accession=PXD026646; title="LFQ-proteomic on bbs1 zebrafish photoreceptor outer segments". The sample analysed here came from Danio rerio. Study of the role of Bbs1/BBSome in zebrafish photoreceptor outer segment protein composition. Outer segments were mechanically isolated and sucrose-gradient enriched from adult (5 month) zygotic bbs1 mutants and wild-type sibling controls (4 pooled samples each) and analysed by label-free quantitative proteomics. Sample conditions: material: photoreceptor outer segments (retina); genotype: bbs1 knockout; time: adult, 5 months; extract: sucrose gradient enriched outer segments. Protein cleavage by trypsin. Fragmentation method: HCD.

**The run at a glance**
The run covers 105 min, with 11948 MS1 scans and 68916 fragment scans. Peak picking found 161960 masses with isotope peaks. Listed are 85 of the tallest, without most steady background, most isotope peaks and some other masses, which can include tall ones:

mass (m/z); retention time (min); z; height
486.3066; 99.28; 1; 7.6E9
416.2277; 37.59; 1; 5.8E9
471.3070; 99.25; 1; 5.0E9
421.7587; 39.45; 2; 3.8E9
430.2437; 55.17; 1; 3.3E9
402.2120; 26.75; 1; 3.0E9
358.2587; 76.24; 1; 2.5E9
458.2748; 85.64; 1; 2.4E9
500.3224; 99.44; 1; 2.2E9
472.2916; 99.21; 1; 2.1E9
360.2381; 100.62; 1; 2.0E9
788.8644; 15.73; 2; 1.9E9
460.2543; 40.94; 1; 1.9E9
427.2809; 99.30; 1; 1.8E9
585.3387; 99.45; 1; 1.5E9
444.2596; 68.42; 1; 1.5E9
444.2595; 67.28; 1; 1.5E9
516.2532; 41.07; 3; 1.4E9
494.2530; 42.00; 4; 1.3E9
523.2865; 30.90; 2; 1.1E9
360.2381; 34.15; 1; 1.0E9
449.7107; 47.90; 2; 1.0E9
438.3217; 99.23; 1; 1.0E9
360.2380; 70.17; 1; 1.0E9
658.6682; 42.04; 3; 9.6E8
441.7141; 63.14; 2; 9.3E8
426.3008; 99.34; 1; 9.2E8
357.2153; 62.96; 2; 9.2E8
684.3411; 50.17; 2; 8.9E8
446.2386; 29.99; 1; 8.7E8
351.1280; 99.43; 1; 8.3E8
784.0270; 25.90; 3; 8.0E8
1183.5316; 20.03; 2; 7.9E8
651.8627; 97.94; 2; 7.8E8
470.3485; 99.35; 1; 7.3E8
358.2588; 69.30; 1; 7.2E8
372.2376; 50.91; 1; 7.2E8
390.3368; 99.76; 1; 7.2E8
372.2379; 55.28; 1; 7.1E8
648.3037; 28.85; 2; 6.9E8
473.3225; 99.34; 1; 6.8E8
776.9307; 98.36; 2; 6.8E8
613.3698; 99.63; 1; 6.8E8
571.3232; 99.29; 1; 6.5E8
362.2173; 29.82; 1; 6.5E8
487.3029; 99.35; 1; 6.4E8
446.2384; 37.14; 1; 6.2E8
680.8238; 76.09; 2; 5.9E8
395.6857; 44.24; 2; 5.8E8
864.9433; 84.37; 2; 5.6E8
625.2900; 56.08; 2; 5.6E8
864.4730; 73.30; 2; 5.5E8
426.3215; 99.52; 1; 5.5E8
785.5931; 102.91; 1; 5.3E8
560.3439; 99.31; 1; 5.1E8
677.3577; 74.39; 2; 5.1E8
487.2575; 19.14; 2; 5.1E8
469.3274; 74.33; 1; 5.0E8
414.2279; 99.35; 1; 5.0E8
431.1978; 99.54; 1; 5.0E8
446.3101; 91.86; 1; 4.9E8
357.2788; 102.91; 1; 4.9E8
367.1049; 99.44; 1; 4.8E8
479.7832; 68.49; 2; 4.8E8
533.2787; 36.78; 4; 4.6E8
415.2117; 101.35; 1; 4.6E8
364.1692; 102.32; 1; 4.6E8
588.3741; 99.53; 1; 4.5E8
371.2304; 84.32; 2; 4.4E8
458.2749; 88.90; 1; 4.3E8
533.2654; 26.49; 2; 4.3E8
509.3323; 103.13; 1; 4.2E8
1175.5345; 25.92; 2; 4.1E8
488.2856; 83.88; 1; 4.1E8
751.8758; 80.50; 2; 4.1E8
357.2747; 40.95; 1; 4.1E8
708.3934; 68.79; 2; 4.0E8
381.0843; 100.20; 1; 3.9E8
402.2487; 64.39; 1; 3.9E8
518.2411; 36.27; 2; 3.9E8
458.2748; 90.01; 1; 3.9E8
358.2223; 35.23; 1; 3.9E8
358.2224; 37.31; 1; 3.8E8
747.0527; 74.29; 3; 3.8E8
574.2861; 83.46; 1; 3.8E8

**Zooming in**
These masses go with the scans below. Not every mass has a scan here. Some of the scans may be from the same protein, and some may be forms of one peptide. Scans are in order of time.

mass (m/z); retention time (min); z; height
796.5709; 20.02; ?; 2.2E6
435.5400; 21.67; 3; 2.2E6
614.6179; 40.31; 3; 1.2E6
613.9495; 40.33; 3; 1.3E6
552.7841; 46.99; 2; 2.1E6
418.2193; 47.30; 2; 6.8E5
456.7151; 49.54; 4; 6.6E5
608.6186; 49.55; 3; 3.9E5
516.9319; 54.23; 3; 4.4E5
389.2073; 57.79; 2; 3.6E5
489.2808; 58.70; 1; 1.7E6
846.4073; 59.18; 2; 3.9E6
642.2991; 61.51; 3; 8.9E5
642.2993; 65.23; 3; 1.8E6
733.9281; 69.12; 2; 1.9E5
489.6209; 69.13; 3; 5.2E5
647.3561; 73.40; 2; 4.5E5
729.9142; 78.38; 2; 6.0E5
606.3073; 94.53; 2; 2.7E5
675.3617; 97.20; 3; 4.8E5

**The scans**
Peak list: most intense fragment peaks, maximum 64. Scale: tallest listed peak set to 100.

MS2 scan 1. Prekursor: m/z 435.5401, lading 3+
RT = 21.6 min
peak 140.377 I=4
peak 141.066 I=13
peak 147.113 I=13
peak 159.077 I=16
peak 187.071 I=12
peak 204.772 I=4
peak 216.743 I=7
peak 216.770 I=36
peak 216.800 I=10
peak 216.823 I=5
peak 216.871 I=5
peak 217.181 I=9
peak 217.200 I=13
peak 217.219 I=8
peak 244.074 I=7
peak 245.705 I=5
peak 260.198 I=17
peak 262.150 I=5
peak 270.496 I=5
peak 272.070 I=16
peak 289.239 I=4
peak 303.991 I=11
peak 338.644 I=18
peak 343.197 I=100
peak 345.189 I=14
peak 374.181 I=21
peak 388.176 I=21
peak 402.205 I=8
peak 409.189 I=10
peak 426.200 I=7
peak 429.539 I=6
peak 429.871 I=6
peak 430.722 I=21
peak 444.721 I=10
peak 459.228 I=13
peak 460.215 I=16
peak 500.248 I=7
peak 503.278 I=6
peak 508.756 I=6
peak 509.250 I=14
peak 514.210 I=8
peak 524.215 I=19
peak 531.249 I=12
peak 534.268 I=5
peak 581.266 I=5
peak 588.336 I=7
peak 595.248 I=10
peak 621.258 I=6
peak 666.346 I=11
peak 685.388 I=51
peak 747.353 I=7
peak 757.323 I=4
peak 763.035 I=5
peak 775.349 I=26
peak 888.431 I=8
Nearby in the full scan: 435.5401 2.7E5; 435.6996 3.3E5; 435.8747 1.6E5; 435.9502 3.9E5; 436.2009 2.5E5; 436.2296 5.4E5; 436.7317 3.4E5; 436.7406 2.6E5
Peaks accounted for:
| m/z | ion |
|---|---|
| 147.113 | y1 +K |
| 260.198 | y2 +I |
| 503.278 | y4 +NE |
| 666.346 | y5 +Y |
| 402.205 | y6^2 +H |
| 459.228 | y7^2 +N |
| 508.756 | y8^2 +V |
| 500.248 | y8-NH3^2 |
| 272.070 | b2-NH3 |
| 621.258 | b5-H2O |
| 514.210 | b8-H2O^2 |
| 429.539 | precursor-H2O^3 |
| 429.871 | precursor-NH3^3 |
Peptide call: QC[+57.0215]VNHYNEIK
Conf.: 99%
Protein: NADH dehydrogenase [ubiquinone] 1 alpha subcomplex subunit 10, mitochondrial (ndufa10, Q6PBM0)

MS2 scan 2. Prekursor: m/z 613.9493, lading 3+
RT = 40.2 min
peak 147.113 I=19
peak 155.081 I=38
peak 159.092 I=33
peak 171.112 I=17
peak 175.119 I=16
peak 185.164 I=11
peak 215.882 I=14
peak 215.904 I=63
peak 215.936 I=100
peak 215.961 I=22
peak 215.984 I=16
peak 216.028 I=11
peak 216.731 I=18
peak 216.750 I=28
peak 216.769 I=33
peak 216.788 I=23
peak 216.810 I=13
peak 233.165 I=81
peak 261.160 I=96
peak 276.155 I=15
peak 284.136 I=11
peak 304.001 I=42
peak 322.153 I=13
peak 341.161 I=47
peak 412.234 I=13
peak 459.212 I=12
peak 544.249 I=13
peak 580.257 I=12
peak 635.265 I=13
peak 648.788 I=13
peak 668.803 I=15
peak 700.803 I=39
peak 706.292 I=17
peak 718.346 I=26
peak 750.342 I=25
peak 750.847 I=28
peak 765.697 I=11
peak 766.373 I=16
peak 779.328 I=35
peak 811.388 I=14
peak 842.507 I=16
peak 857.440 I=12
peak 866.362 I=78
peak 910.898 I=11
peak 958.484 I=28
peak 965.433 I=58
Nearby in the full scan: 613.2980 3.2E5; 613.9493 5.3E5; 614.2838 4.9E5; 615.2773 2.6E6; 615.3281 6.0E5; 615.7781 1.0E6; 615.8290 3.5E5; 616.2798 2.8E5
Peaks accounted for:
| m/z | ion |
|---|---|
| 175.119 | y1 +R |
| 322.153 | y2 +M[+15.9949] |
| 459.212 | y3 +H |
| 700.803 | y11^2 |
| 750.342 | y12^2 +V |
| 155.081 | b2 +GP |
| 341.161 | b3 +W |
| 766.373 | y6-CH4SO |
| 635.265 | y10-NH3^2 |
| 718.346 | y12-CH4SO^2 |
| 750.847 | b13-H2O^2 |
| 159.092 | imm(W) |
Peptide call: GPWVNQNDVSFHHM[+15.9949]R
Conf.: 90%
Protein: NADH dehydrogenase [ubiquinone] 1 alpha subcomplex subunit 10, mitochondrial (ndufa10, Q6PBM0)

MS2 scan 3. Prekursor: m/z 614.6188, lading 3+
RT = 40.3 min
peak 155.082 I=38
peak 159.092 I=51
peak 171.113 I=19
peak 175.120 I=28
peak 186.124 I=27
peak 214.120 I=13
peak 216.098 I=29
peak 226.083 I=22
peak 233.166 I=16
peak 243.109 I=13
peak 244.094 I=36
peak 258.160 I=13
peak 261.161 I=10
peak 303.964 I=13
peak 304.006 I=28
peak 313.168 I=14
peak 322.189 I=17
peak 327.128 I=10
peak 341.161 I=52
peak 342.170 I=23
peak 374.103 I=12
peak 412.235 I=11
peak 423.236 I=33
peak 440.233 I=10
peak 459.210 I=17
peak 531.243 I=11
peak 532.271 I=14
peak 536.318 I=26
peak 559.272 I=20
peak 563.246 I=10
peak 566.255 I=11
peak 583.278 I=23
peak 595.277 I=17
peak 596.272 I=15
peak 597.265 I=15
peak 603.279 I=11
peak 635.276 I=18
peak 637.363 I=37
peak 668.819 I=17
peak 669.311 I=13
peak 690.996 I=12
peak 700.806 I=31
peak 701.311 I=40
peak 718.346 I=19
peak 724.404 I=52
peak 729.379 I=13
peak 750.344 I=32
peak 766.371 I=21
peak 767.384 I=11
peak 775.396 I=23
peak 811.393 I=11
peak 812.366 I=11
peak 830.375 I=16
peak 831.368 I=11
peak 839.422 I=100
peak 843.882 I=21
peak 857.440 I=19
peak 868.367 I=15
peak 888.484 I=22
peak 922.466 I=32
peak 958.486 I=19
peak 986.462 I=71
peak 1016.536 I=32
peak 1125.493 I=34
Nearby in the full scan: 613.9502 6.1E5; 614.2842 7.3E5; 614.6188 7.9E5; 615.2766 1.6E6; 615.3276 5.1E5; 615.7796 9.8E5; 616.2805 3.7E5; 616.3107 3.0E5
Peaks accounted for:
| m/z | ion |
|---|---|
| 175.120 | y1 +R |
| 459.210 | y3 +HM[+15.9949] |
| 596.272 | y4 +H |
| 830.375 | y6 +SF |
| 700.806 | y11^2 |
| 750.344 | y12^2 +V |
| 155.082 | b2 +GP |
| 341.161 | b3 +W |
| 440.233 | b4 +V |
| 532.271 | y4-CH4SO |
| 766.371 | y6-CH4SO |
| 812.366 | y6-H2O |
| 635.276 | y10-NH3^2 |
| 718.346 | y12-CH4SO^2 |
| 313.168 | a3 |
| 412.235 | a4 |
| 159.092 | imm(W) |
| 701.311 | y11^2 iso1 |
Peptide call: GPWVNQNDVSFHHM[+15.9949]R via the M+2 peak
Conf.: 99%
Protein: NADH dehydrogenase [ubiquinone] 1 alpha subcomplex subunit 10, mitochondrial (ndufa10, Q6PBM0)

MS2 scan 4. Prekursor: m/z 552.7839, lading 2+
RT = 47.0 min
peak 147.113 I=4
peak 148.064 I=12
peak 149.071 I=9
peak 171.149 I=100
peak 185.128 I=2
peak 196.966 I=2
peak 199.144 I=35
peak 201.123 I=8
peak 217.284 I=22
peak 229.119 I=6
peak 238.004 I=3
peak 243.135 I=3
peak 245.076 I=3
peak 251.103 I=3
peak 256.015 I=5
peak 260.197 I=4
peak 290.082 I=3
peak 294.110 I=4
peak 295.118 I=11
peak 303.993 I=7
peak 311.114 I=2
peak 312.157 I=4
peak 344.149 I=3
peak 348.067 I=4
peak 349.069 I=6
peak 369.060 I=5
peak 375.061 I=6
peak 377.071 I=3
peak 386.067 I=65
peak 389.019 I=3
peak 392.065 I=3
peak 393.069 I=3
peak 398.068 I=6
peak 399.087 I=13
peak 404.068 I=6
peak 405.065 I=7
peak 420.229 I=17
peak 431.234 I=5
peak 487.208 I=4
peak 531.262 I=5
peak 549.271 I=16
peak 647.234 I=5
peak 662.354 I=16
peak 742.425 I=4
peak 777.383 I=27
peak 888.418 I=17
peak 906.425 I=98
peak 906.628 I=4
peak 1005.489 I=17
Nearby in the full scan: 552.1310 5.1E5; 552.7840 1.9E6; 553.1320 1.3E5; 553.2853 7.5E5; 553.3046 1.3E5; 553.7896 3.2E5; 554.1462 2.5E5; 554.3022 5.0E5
Peaks accounted for:
| m/z | ion |
|---|---|
| 147.113 | y1 +K |
| 260.197 | y2 +L |
| 420.229 | y3 +C[+57.0215] |
| 549.271 | y4 +E |
| 662.354 | y5 +I |
| 777.383 | y6 +D |
| 906.425 | y7 +E |
| 1005.489 | y8 +V |
| 199.144 | b2 +VV |
| 531.262 | y4-H2O |
| 888.418 | y7-H2O |
| 171.149 | a2 |
| 201.123 | int VE-CO |
| 229.119 | int VE |
| 243.135 | int IE |
| 245.076 | int ED |
| 290.082 | int EC[+57.0215] |
| 487.208 | int EDIE |
Peptide call: VVEDIEC[+57.0215]LK
Conf.: 99%
Protein: NADH dehydrogenase [ubiquinone] 1 alpha subcomplex subunit 10, mitochondrial (ndufa10, Q6PBM0)

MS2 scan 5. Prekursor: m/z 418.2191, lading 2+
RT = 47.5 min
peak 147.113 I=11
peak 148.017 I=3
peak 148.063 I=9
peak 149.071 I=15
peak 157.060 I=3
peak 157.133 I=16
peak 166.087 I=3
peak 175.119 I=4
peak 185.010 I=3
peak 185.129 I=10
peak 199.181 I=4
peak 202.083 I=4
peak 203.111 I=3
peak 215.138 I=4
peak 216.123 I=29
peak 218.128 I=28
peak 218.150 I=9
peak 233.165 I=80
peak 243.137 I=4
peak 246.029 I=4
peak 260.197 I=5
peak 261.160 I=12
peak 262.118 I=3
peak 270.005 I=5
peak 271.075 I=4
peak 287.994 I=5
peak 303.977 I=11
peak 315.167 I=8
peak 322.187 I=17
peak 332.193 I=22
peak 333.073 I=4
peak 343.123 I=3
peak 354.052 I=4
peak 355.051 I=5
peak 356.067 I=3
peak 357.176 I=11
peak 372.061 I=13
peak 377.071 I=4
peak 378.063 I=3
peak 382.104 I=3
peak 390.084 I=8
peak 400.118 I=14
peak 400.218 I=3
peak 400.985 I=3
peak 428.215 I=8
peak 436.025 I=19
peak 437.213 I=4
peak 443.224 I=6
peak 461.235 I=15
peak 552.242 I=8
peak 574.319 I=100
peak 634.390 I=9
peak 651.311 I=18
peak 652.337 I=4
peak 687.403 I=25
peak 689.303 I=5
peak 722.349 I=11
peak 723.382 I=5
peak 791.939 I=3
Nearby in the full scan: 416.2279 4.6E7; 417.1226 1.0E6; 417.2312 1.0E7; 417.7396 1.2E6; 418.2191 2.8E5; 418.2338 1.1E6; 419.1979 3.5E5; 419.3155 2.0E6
Peaks accounted for:
| m/z | ion |
|---|---|
| 175.119 | y1 +R |
| 322.187 | y2 +F |
| 437.213 | y3 +D |
| 552.242 | y4 +D |
| 651.311 | y5 +V |
| 722.349 | y6 +A |
| 185.129 | b2 +LA |
| 157.133 | a2 |
Peptide call: LAVDDFR
Conf.: 85%
Protein: Keratin, type I cytoskeletal 18b (krt18b, Q6PHE4) (or a close relative)

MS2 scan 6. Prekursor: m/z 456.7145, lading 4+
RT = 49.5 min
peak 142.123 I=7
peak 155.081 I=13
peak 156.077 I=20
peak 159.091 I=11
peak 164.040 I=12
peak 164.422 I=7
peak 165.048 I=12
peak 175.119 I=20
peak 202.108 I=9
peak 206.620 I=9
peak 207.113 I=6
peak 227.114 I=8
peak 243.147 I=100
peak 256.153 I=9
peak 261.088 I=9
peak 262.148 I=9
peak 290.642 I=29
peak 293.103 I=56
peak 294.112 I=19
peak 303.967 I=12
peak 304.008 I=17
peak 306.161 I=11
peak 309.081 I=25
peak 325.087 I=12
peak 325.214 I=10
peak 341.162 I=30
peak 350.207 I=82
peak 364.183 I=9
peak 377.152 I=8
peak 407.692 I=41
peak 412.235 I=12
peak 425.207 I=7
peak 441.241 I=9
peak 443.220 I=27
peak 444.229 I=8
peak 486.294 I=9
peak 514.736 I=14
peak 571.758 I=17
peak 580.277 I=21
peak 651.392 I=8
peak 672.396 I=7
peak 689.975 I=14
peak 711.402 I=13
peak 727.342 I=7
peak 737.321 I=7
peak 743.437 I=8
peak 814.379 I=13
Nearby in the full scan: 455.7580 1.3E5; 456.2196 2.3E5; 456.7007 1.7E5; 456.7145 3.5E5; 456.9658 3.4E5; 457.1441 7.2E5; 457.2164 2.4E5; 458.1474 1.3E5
Compared with scan 2, the neutral mass is about 16.00 Da lighter. The peaks in common include that scan's b2, b3 and y1. Moved by the same mass: scan 2's y2 to 306.161, y3 to 443.220.
Peaks accounted for:
| m/z | ion |
|---|---|
| 175.119 | y1 +R |
| 306.161 | y2 +M |
| 443.220 | y3 +H |
| 580.277 | y4 +H |
| 290.642 | y4^2 |
| 727.342 | y5 +F |
| 364.183 | y5^2 |
| 814.379 | y6 +S |
| 407.692 | y6^2 |
| 514.736 | y8^2 +DV |
| 571.758 | y9^2 +N |
| 155.081 | b2 +GP |
| 341.162 | b3 +W |
| 425.207 | y3-H2O |
| 159.091 | imm(W) |
Peptide call: GPWVNQNDVSFHHMR
Conf.: 99%
Protein: NADH dehydrogenase [ubiquinone] 1 alpha subcomplex subunit 10, mitochondrial (ndufa10, Q6PBM0)

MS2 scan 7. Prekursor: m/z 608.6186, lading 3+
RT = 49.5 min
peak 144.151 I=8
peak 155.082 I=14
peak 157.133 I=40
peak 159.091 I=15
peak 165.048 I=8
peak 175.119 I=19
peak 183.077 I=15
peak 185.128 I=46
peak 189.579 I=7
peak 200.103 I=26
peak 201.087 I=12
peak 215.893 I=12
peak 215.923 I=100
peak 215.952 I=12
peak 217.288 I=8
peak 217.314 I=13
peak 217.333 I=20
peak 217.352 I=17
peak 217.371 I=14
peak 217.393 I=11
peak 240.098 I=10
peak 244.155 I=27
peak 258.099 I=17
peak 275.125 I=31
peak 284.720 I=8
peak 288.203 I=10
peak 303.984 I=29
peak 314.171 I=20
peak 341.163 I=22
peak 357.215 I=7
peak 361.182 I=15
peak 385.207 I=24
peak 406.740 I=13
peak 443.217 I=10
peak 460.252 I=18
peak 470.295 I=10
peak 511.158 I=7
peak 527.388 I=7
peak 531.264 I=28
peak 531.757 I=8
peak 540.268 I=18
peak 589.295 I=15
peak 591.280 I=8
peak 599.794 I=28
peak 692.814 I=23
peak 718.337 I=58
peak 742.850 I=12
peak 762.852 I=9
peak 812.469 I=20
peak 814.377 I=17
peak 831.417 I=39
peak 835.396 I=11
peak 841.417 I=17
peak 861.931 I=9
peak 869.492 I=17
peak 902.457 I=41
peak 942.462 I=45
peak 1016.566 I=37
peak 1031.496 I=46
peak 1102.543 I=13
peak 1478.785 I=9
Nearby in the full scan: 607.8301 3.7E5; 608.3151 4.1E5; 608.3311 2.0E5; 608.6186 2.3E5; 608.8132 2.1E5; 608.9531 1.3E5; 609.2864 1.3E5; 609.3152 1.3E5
Same neutral mass as scan 6, in a different charge state and at about the same time. Shared peaks include scan 6's b2, b3, y1, y3 and y6.
Peaks accounted for:
| m/z | ion |
|---|---|
| 175.119 | y1 +R |
| 443.217 | y3 +HM |
| 814.377 | y6 +SFH |
| 692.814 | y11^2 |
| 835.396 | y13^2 +WV |
| 155.082 | b2 +GP |
| 341.163 | b3 +W |
| 159.091 | imm(W) |
Peptide call: GPWVNQNDVSFHHMR
Conf.: 90%
Protein: NADH dehydrogenase [ubiquinone] 1 alpha subcomplex subunit 10, mitochondrial (ndufa10, Q6PBM0)

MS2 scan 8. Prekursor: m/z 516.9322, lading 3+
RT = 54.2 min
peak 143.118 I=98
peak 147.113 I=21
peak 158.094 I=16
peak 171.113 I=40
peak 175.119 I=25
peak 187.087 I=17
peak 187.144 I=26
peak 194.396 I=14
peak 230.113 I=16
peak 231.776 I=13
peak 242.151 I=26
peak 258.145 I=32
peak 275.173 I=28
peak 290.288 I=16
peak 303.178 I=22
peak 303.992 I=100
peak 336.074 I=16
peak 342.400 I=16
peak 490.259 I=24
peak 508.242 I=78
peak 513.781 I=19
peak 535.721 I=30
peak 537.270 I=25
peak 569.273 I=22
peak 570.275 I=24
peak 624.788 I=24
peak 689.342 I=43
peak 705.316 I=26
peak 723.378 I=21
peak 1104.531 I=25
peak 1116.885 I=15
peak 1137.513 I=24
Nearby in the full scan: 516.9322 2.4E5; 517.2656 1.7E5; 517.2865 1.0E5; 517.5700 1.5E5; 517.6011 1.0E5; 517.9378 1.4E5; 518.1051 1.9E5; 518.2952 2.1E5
Peaks accounted for:
| m/z | ion |
|---|---|
| 147.113 | y1 +K |
| 275.173 | y2 +Q |
| 537.270 | y4 +FD |
| 723.378 | y6 +SV |
| 569.273 | y9^2 +NYH |
| 171.113 | b2 +AV |
| 258.145 | y2-NH3 |
| 187.087 | y3-NH3^2 |
| 624.788 | y10-NH3^2 |
| 143.118 | a2 |
Peptide call: AVLQNYHSVFDQK
Conf.: 99%
Protein: Beta-glucuronidase (gusb, F1QGS9)

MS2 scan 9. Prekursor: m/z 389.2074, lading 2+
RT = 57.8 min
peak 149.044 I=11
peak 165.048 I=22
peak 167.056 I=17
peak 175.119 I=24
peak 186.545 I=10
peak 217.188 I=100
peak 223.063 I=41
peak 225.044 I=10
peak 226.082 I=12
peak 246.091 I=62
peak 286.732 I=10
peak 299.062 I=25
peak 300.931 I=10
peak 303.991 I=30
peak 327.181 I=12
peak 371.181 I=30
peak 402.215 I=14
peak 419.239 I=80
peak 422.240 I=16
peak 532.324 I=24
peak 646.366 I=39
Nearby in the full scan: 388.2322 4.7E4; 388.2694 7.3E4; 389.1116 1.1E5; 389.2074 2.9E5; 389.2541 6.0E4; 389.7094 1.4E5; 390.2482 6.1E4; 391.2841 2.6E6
Peaks accounted for:
| m/z | ion |
|---|---|
| 175.119 | y1 +R |
| 419.239 | y3 +FP |
| 532.324 | y4 +L |
| 246.091 | b3 +GGM |
| 402.215 | y3-NH3 |
Peptide call: GGMLFPR
Conf.: 85%
Protein: Beta-glucuronidase (gusb, F1QGS9)

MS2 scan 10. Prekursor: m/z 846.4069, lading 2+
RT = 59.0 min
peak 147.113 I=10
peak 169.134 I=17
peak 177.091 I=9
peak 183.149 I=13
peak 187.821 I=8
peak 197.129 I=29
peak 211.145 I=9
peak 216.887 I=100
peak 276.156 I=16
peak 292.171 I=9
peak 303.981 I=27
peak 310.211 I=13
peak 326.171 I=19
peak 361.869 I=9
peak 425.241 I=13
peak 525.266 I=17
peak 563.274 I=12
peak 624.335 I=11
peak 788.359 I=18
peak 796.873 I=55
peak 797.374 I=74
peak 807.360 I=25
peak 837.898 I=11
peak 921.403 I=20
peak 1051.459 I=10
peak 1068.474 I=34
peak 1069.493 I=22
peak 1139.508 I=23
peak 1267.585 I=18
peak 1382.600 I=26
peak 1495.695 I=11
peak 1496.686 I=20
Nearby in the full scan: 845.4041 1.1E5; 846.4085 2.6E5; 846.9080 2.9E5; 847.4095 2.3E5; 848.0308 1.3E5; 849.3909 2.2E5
Peaks accounted for:
| m/z | ion |
|---|---|
| 147.113 | y1 +K |
| 276.156 | y2 +E |
| 807.360 | y7 |
| 921.403 | y8 +N |
| 1068.474 | y9 +F |
| 1139.508 | y10 +A |
| 1267.585 | y11 +Q |
| 1382.600 | y12 +D |
| 1495.695 | y13 +L |
| 796.873 | y14^2 +P |
| 197.129 | b2 +VP |
| 310.211 | b3 +L |
| 425.241 | b4 +D |
| 624.335 | b6 +QA |
| 1051.459 | y9-NH3 |
| 788.359 | y14-NH3^2 |
| 169.134 | a2 |
| 837.898 | precursor-NH3^2 |
| 183.149 | int PL-CO |
| 211.145 | int PL |
| 326.171 | int PLD |
| 525.266 | int PLDQA |
| 797.374 | y14^2 iso1 |
Peptide call: VPLDQAFNGNC[+57.0215]SLEK
Conf.: 99%
Protein: NADH dehydrogenase [ubiquinone] 1 alpha subcomplex subunit 10, mitochondrial (ndufa10, Q6PBM0)

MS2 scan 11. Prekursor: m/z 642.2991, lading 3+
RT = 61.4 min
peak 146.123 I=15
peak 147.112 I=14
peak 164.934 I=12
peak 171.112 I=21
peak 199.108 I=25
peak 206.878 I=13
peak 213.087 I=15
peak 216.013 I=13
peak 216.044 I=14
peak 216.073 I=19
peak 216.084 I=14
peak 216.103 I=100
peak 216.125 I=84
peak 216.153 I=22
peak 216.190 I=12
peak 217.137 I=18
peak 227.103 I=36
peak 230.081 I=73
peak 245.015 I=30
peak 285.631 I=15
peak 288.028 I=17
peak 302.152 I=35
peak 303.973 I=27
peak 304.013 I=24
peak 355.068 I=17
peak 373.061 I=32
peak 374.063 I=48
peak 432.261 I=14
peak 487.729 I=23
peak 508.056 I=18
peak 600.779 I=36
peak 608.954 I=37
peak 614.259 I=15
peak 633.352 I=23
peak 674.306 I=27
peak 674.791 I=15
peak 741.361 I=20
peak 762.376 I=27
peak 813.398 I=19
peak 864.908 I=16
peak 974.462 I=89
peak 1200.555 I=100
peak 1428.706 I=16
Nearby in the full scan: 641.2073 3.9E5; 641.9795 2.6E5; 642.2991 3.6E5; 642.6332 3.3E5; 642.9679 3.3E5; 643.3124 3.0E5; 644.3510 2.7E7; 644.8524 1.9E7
Peaks accounted for:
| m/z | ion |
|---|---|
| 147.112 | y1 +K |
| 762.376 | y6 |
| 974.462 | y8 +PD |
| 487.729 | y8^2 |
| 1200.555 | y10 +PE |
| 600.779 | y10^2 |
| 674.306 | y11^2 +M[+15.9949] |
| 171.112 | b2 +LG |
| 302.152 | b3 +M |
| 614.259 | int PDTHY |
Peptide call: LGMLYM[+15.9949]PEPDTHYVDK
Conf.: 90%
Protein: NADH dehydrogenase [ubiquinone] 1 alpha subcomplex subunit 10, mitochondrial (ndufa10, Q6PBM0)

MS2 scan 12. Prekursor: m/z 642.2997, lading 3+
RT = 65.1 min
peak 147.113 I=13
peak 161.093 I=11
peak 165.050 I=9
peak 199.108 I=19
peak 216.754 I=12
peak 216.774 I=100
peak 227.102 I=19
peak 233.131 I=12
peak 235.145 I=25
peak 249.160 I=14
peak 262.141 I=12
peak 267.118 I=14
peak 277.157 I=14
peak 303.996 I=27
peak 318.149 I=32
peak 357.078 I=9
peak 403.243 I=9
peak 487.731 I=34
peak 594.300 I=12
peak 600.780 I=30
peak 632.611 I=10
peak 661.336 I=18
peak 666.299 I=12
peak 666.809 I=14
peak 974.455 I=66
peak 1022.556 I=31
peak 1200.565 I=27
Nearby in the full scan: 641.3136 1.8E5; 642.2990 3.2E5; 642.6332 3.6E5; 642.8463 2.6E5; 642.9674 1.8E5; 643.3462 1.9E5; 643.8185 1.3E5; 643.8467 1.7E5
Same precursor as scan 11, but 4 min later. A modification may sit on another residue here, which would move the fragments between the two sites. The peaks in common include scan 11's y1, y8, y8^2, y10 and y10^2.
Peaks accounted for:
| m/z | ion |
|---|---|
| 147.113 | y1 +K |
| 262.141 | y2 +D |
| 661.336 | y5 +HYV |
| 974.455 | y8 +PDT |
| 487.731 | y8^2 |
| 1200.565 | y10 +PE |
| 600.780 | y10^2 |
| 666.299 | y11^2 +M |
| 318.149 | b3 +LGM[+15.9949] |
| 594.300 | b5 +LY |
| 199.108 | int PE-CO |
| 227.102 | int PE |
| 249.160 | int LY-CO |
| 277.157 | int LY |
Peptide call: LGM[+15.9949]LYMPEPDTHYVDK
Conf.: 90%
Protein: NADH dehydrogenase [ubiquinone] 1 alpha subcomplex subunit 10, mitochondrial (ndufa10, Q6PBM0)

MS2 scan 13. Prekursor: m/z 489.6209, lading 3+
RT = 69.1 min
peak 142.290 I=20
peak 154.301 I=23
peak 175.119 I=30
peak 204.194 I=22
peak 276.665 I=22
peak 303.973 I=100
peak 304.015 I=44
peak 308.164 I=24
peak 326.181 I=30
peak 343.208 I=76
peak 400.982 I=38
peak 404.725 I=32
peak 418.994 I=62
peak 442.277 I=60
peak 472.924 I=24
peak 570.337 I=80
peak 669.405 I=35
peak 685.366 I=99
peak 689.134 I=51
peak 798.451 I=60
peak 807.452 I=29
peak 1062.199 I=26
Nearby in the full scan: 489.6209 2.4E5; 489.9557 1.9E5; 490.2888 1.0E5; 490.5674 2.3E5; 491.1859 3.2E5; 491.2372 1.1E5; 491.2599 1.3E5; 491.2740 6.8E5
Peaks accounted for:
| m/z | ion |
|---|---|
| 175.119 | y1 +R |
| 343.208 | y3 +PA |
| 442.277 | y4 +V |
| 570.337 | y5 +Q |
| 669.405 | y6 +V |
| 685.366 | b6 |
| 798.451 | b7 +I |
| 326.181 | y3-NH3 |
Peptide call: TAHVYLIVQVPAR
Conf.: 99%
Protein: IgLON family member 5 precursor (iglon5, A4JYK9)

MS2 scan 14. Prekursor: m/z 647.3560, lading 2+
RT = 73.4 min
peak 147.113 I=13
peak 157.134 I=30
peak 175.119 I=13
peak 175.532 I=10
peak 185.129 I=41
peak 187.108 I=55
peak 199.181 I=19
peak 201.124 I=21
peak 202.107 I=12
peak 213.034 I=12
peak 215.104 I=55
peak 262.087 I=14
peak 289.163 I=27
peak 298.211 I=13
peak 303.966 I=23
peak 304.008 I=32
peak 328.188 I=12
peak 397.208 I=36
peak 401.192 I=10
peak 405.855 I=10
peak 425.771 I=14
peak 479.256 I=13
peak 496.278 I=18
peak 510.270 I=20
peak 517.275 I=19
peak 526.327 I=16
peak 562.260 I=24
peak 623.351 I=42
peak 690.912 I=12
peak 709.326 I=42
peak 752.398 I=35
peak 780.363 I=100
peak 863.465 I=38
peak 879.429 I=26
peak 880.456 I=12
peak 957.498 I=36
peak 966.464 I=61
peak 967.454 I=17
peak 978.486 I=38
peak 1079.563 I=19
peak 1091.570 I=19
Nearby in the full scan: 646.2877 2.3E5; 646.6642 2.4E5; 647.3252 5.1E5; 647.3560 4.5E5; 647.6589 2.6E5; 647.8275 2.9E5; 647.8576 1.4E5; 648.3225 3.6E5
Peaks accounted for:
| m/z | ion |
|---|---|
| 175.119 | y1 +R |
| 510.270 | y4 +ATY |
| 623.351 | y5 +I |
| 752.398 | y6 +E |
| 201.124 | b2 +LS |
Peptide call: LSLDIEIATYR
Conf.: 85%

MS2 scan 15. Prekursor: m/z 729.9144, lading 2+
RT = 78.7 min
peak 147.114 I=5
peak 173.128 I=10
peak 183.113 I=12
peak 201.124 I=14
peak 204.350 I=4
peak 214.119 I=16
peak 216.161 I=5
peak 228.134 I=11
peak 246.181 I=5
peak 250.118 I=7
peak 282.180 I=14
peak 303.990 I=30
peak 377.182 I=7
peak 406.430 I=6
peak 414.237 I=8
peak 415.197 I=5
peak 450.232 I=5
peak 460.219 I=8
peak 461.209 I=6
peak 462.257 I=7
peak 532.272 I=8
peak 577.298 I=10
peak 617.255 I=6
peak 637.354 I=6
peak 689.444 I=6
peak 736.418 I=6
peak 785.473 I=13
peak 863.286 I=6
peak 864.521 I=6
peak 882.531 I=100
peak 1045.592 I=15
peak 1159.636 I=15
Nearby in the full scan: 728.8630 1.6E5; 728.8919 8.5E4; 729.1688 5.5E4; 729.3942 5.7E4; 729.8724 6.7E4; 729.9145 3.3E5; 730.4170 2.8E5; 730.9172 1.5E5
Peaks accounted for:
| m/z | ion |
|---|---|
| 147.114 | y1 +K |
| 246.181 | y2 +V |
| 462.257 | y4 +TD |
| 785.473 | y7 +PII |
| 882.531 | y8 +P |
| 1045.592 | y9 +Y |
| 1159.636 | y10 +N |
| 201.124 | b2 +VT |
| 414.237 | b4 +VN |
| 577.298 | b5 +Y |
| 864.521 | y8-H2O |
| 183.113 | b2-H2O |
| 282.180 | b3-H2O |
| 173.128 | a2 |
| 214.119 | int VN |
| 377.182 | int VNY |
| 637.354 | int PPIITD |
Peptide call: VTVNYPPIITDVK
Conf.: 99%
Protein: IgLON family member 5 precursor (iglon5, A4JYK9)

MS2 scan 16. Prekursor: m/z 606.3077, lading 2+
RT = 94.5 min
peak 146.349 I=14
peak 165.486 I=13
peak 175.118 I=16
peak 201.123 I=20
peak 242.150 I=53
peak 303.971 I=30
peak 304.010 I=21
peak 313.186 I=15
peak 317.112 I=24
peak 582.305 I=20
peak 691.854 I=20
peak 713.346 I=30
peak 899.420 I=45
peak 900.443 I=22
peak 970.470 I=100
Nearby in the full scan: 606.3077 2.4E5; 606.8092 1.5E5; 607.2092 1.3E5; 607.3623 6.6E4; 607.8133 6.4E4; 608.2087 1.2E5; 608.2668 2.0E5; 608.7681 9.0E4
Peaks accounted for:
| m/z | ion |
|---|---|
| 175.118 | y1 +R |
| 582.305 | y4 +YLM |
| 713.346 | y5 +M |
| 899.420 | y6 +W |
| 970.470 | y7 +A |
| 242.150 | b2 +LQ |
| 313.186 | b3 +A |
Peptide call: LQAWMYLMR
Conf.: 99%
Protein: NADH dehydrogenase [ubiquinone] 1 alpha subcomplex subunit 10, mitochondrial (ndufa10, Q6PBM0)

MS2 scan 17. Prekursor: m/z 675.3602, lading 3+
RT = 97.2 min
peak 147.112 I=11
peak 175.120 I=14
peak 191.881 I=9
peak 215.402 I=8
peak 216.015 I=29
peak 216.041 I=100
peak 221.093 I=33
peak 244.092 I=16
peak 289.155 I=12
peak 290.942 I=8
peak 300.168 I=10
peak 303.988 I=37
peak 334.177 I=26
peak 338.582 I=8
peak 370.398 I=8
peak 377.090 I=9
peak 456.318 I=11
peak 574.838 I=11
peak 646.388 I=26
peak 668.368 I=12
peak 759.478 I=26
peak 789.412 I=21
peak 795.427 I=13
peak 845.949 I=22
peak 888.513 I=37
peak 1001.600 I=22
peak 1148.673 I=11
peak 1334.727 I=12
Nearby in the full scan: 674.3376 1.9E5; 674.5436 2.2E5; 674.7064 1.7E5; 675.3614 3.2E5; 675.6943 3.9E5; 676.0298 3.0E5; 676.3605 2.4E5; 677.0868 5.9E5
Peaks accounted for:
| m/z | ion |
|---|---|
| 175.120 | y1 +R |
| 646.388 | y5 |
| 759.478 | y6 +I |
| 888.513 | y7 +E |
| 1001.600 | y8 +L |
| 1148.673 | y9 +F |
| 574.838 | y9^2 |
| 1334.727 | y11 +GE |
| 789.412 | y13^2 +NE |
| 845.949 | y14^2 +L |
| 221.093 | b2 +YG |
| 334.177 | b3 +L |
| 244.092 | int NE |
Peptide call: YGLLNEGEFLEITEIKR
Conf.: 99%
Protein: IgLON family member 5 precursor (iglon5, A4JYK9)

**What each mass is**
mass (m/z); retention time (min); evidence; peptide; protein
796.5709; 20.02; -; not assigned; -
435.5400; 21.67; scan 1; QC[+57.0215]VNHYNEIK; ndufa10
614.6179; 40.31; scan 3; GPWVNQNDVSFHHM[+15.9949]R via the M+2 peak; ndufa10
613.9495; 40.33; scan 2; GPWVNQNDVSFHHM[+15.9949]R; ndufa10
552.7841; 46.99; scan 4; VVEDIEC[+57.0215]LK; ndufa10
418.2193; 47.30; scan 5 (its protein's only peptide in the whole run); LAVDDFR; krt18b (or a close relative) (rests on one peptide)
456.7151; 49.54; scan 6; GPWVNQNDVSFHHMR; ndufa10
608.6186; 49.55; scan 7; GPWVNQNDVSFHHMR; ndufa10
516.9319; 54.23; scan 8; AVLQNYHSVFDQK; gusb
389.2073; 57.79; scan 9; GGMLFPR; gusb
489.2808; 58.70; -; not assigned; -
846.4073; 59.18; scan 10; VPLDQAFNGNC[+57.0215]SLEK; ndufa10
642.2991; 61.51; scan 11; LGMLYM[+15.9949]PEPDTHYVDK; ndufa10
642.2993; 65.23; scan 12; LGM[+15.9949]LYMPEPDTHYVDK; ndufa10
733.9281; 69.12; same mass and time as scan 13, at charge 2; TAHVYLIVQVPAR; iglon5
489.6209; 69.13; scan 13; TAHVYLIVQVPAR; iglon5
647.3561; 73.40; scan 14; LSLDIEIATYR; -
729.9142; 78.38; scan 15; VTVNYPPIITDVK; iglon5
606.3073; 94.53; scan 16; LQAWMYLMR; ndufa10
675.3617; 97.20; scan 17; YGLLNEGEFLEITEIKR; iglon5

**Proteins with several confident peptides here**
- Scans 1, 2, 3, 4, 6, 7, 10, 11, 12 and 16: 6 peptides of NADH dehydrogenase [ubiquinone] 1 alpha subcomplex subunit 10, mitochondrial (ndufa10, Q6PBM0). These scans cover residues 81-96, 102-116, 131-139, 182-191, 269-277 and 281-295 of its 355 residues.
- Scans 8 and 9: 2 peptides of Beta-glucuronidase (gusb, F1QGS9). These scans cover residues 28-34 and 563-575 of its 644 residues.
- Scans 13, 15 and 17: 3 peptides of IgLON family member 5 precursor (iglon5, A4JYK9). These scans cover residues 116-128, 165-181 and 205-217 of its 332 residues.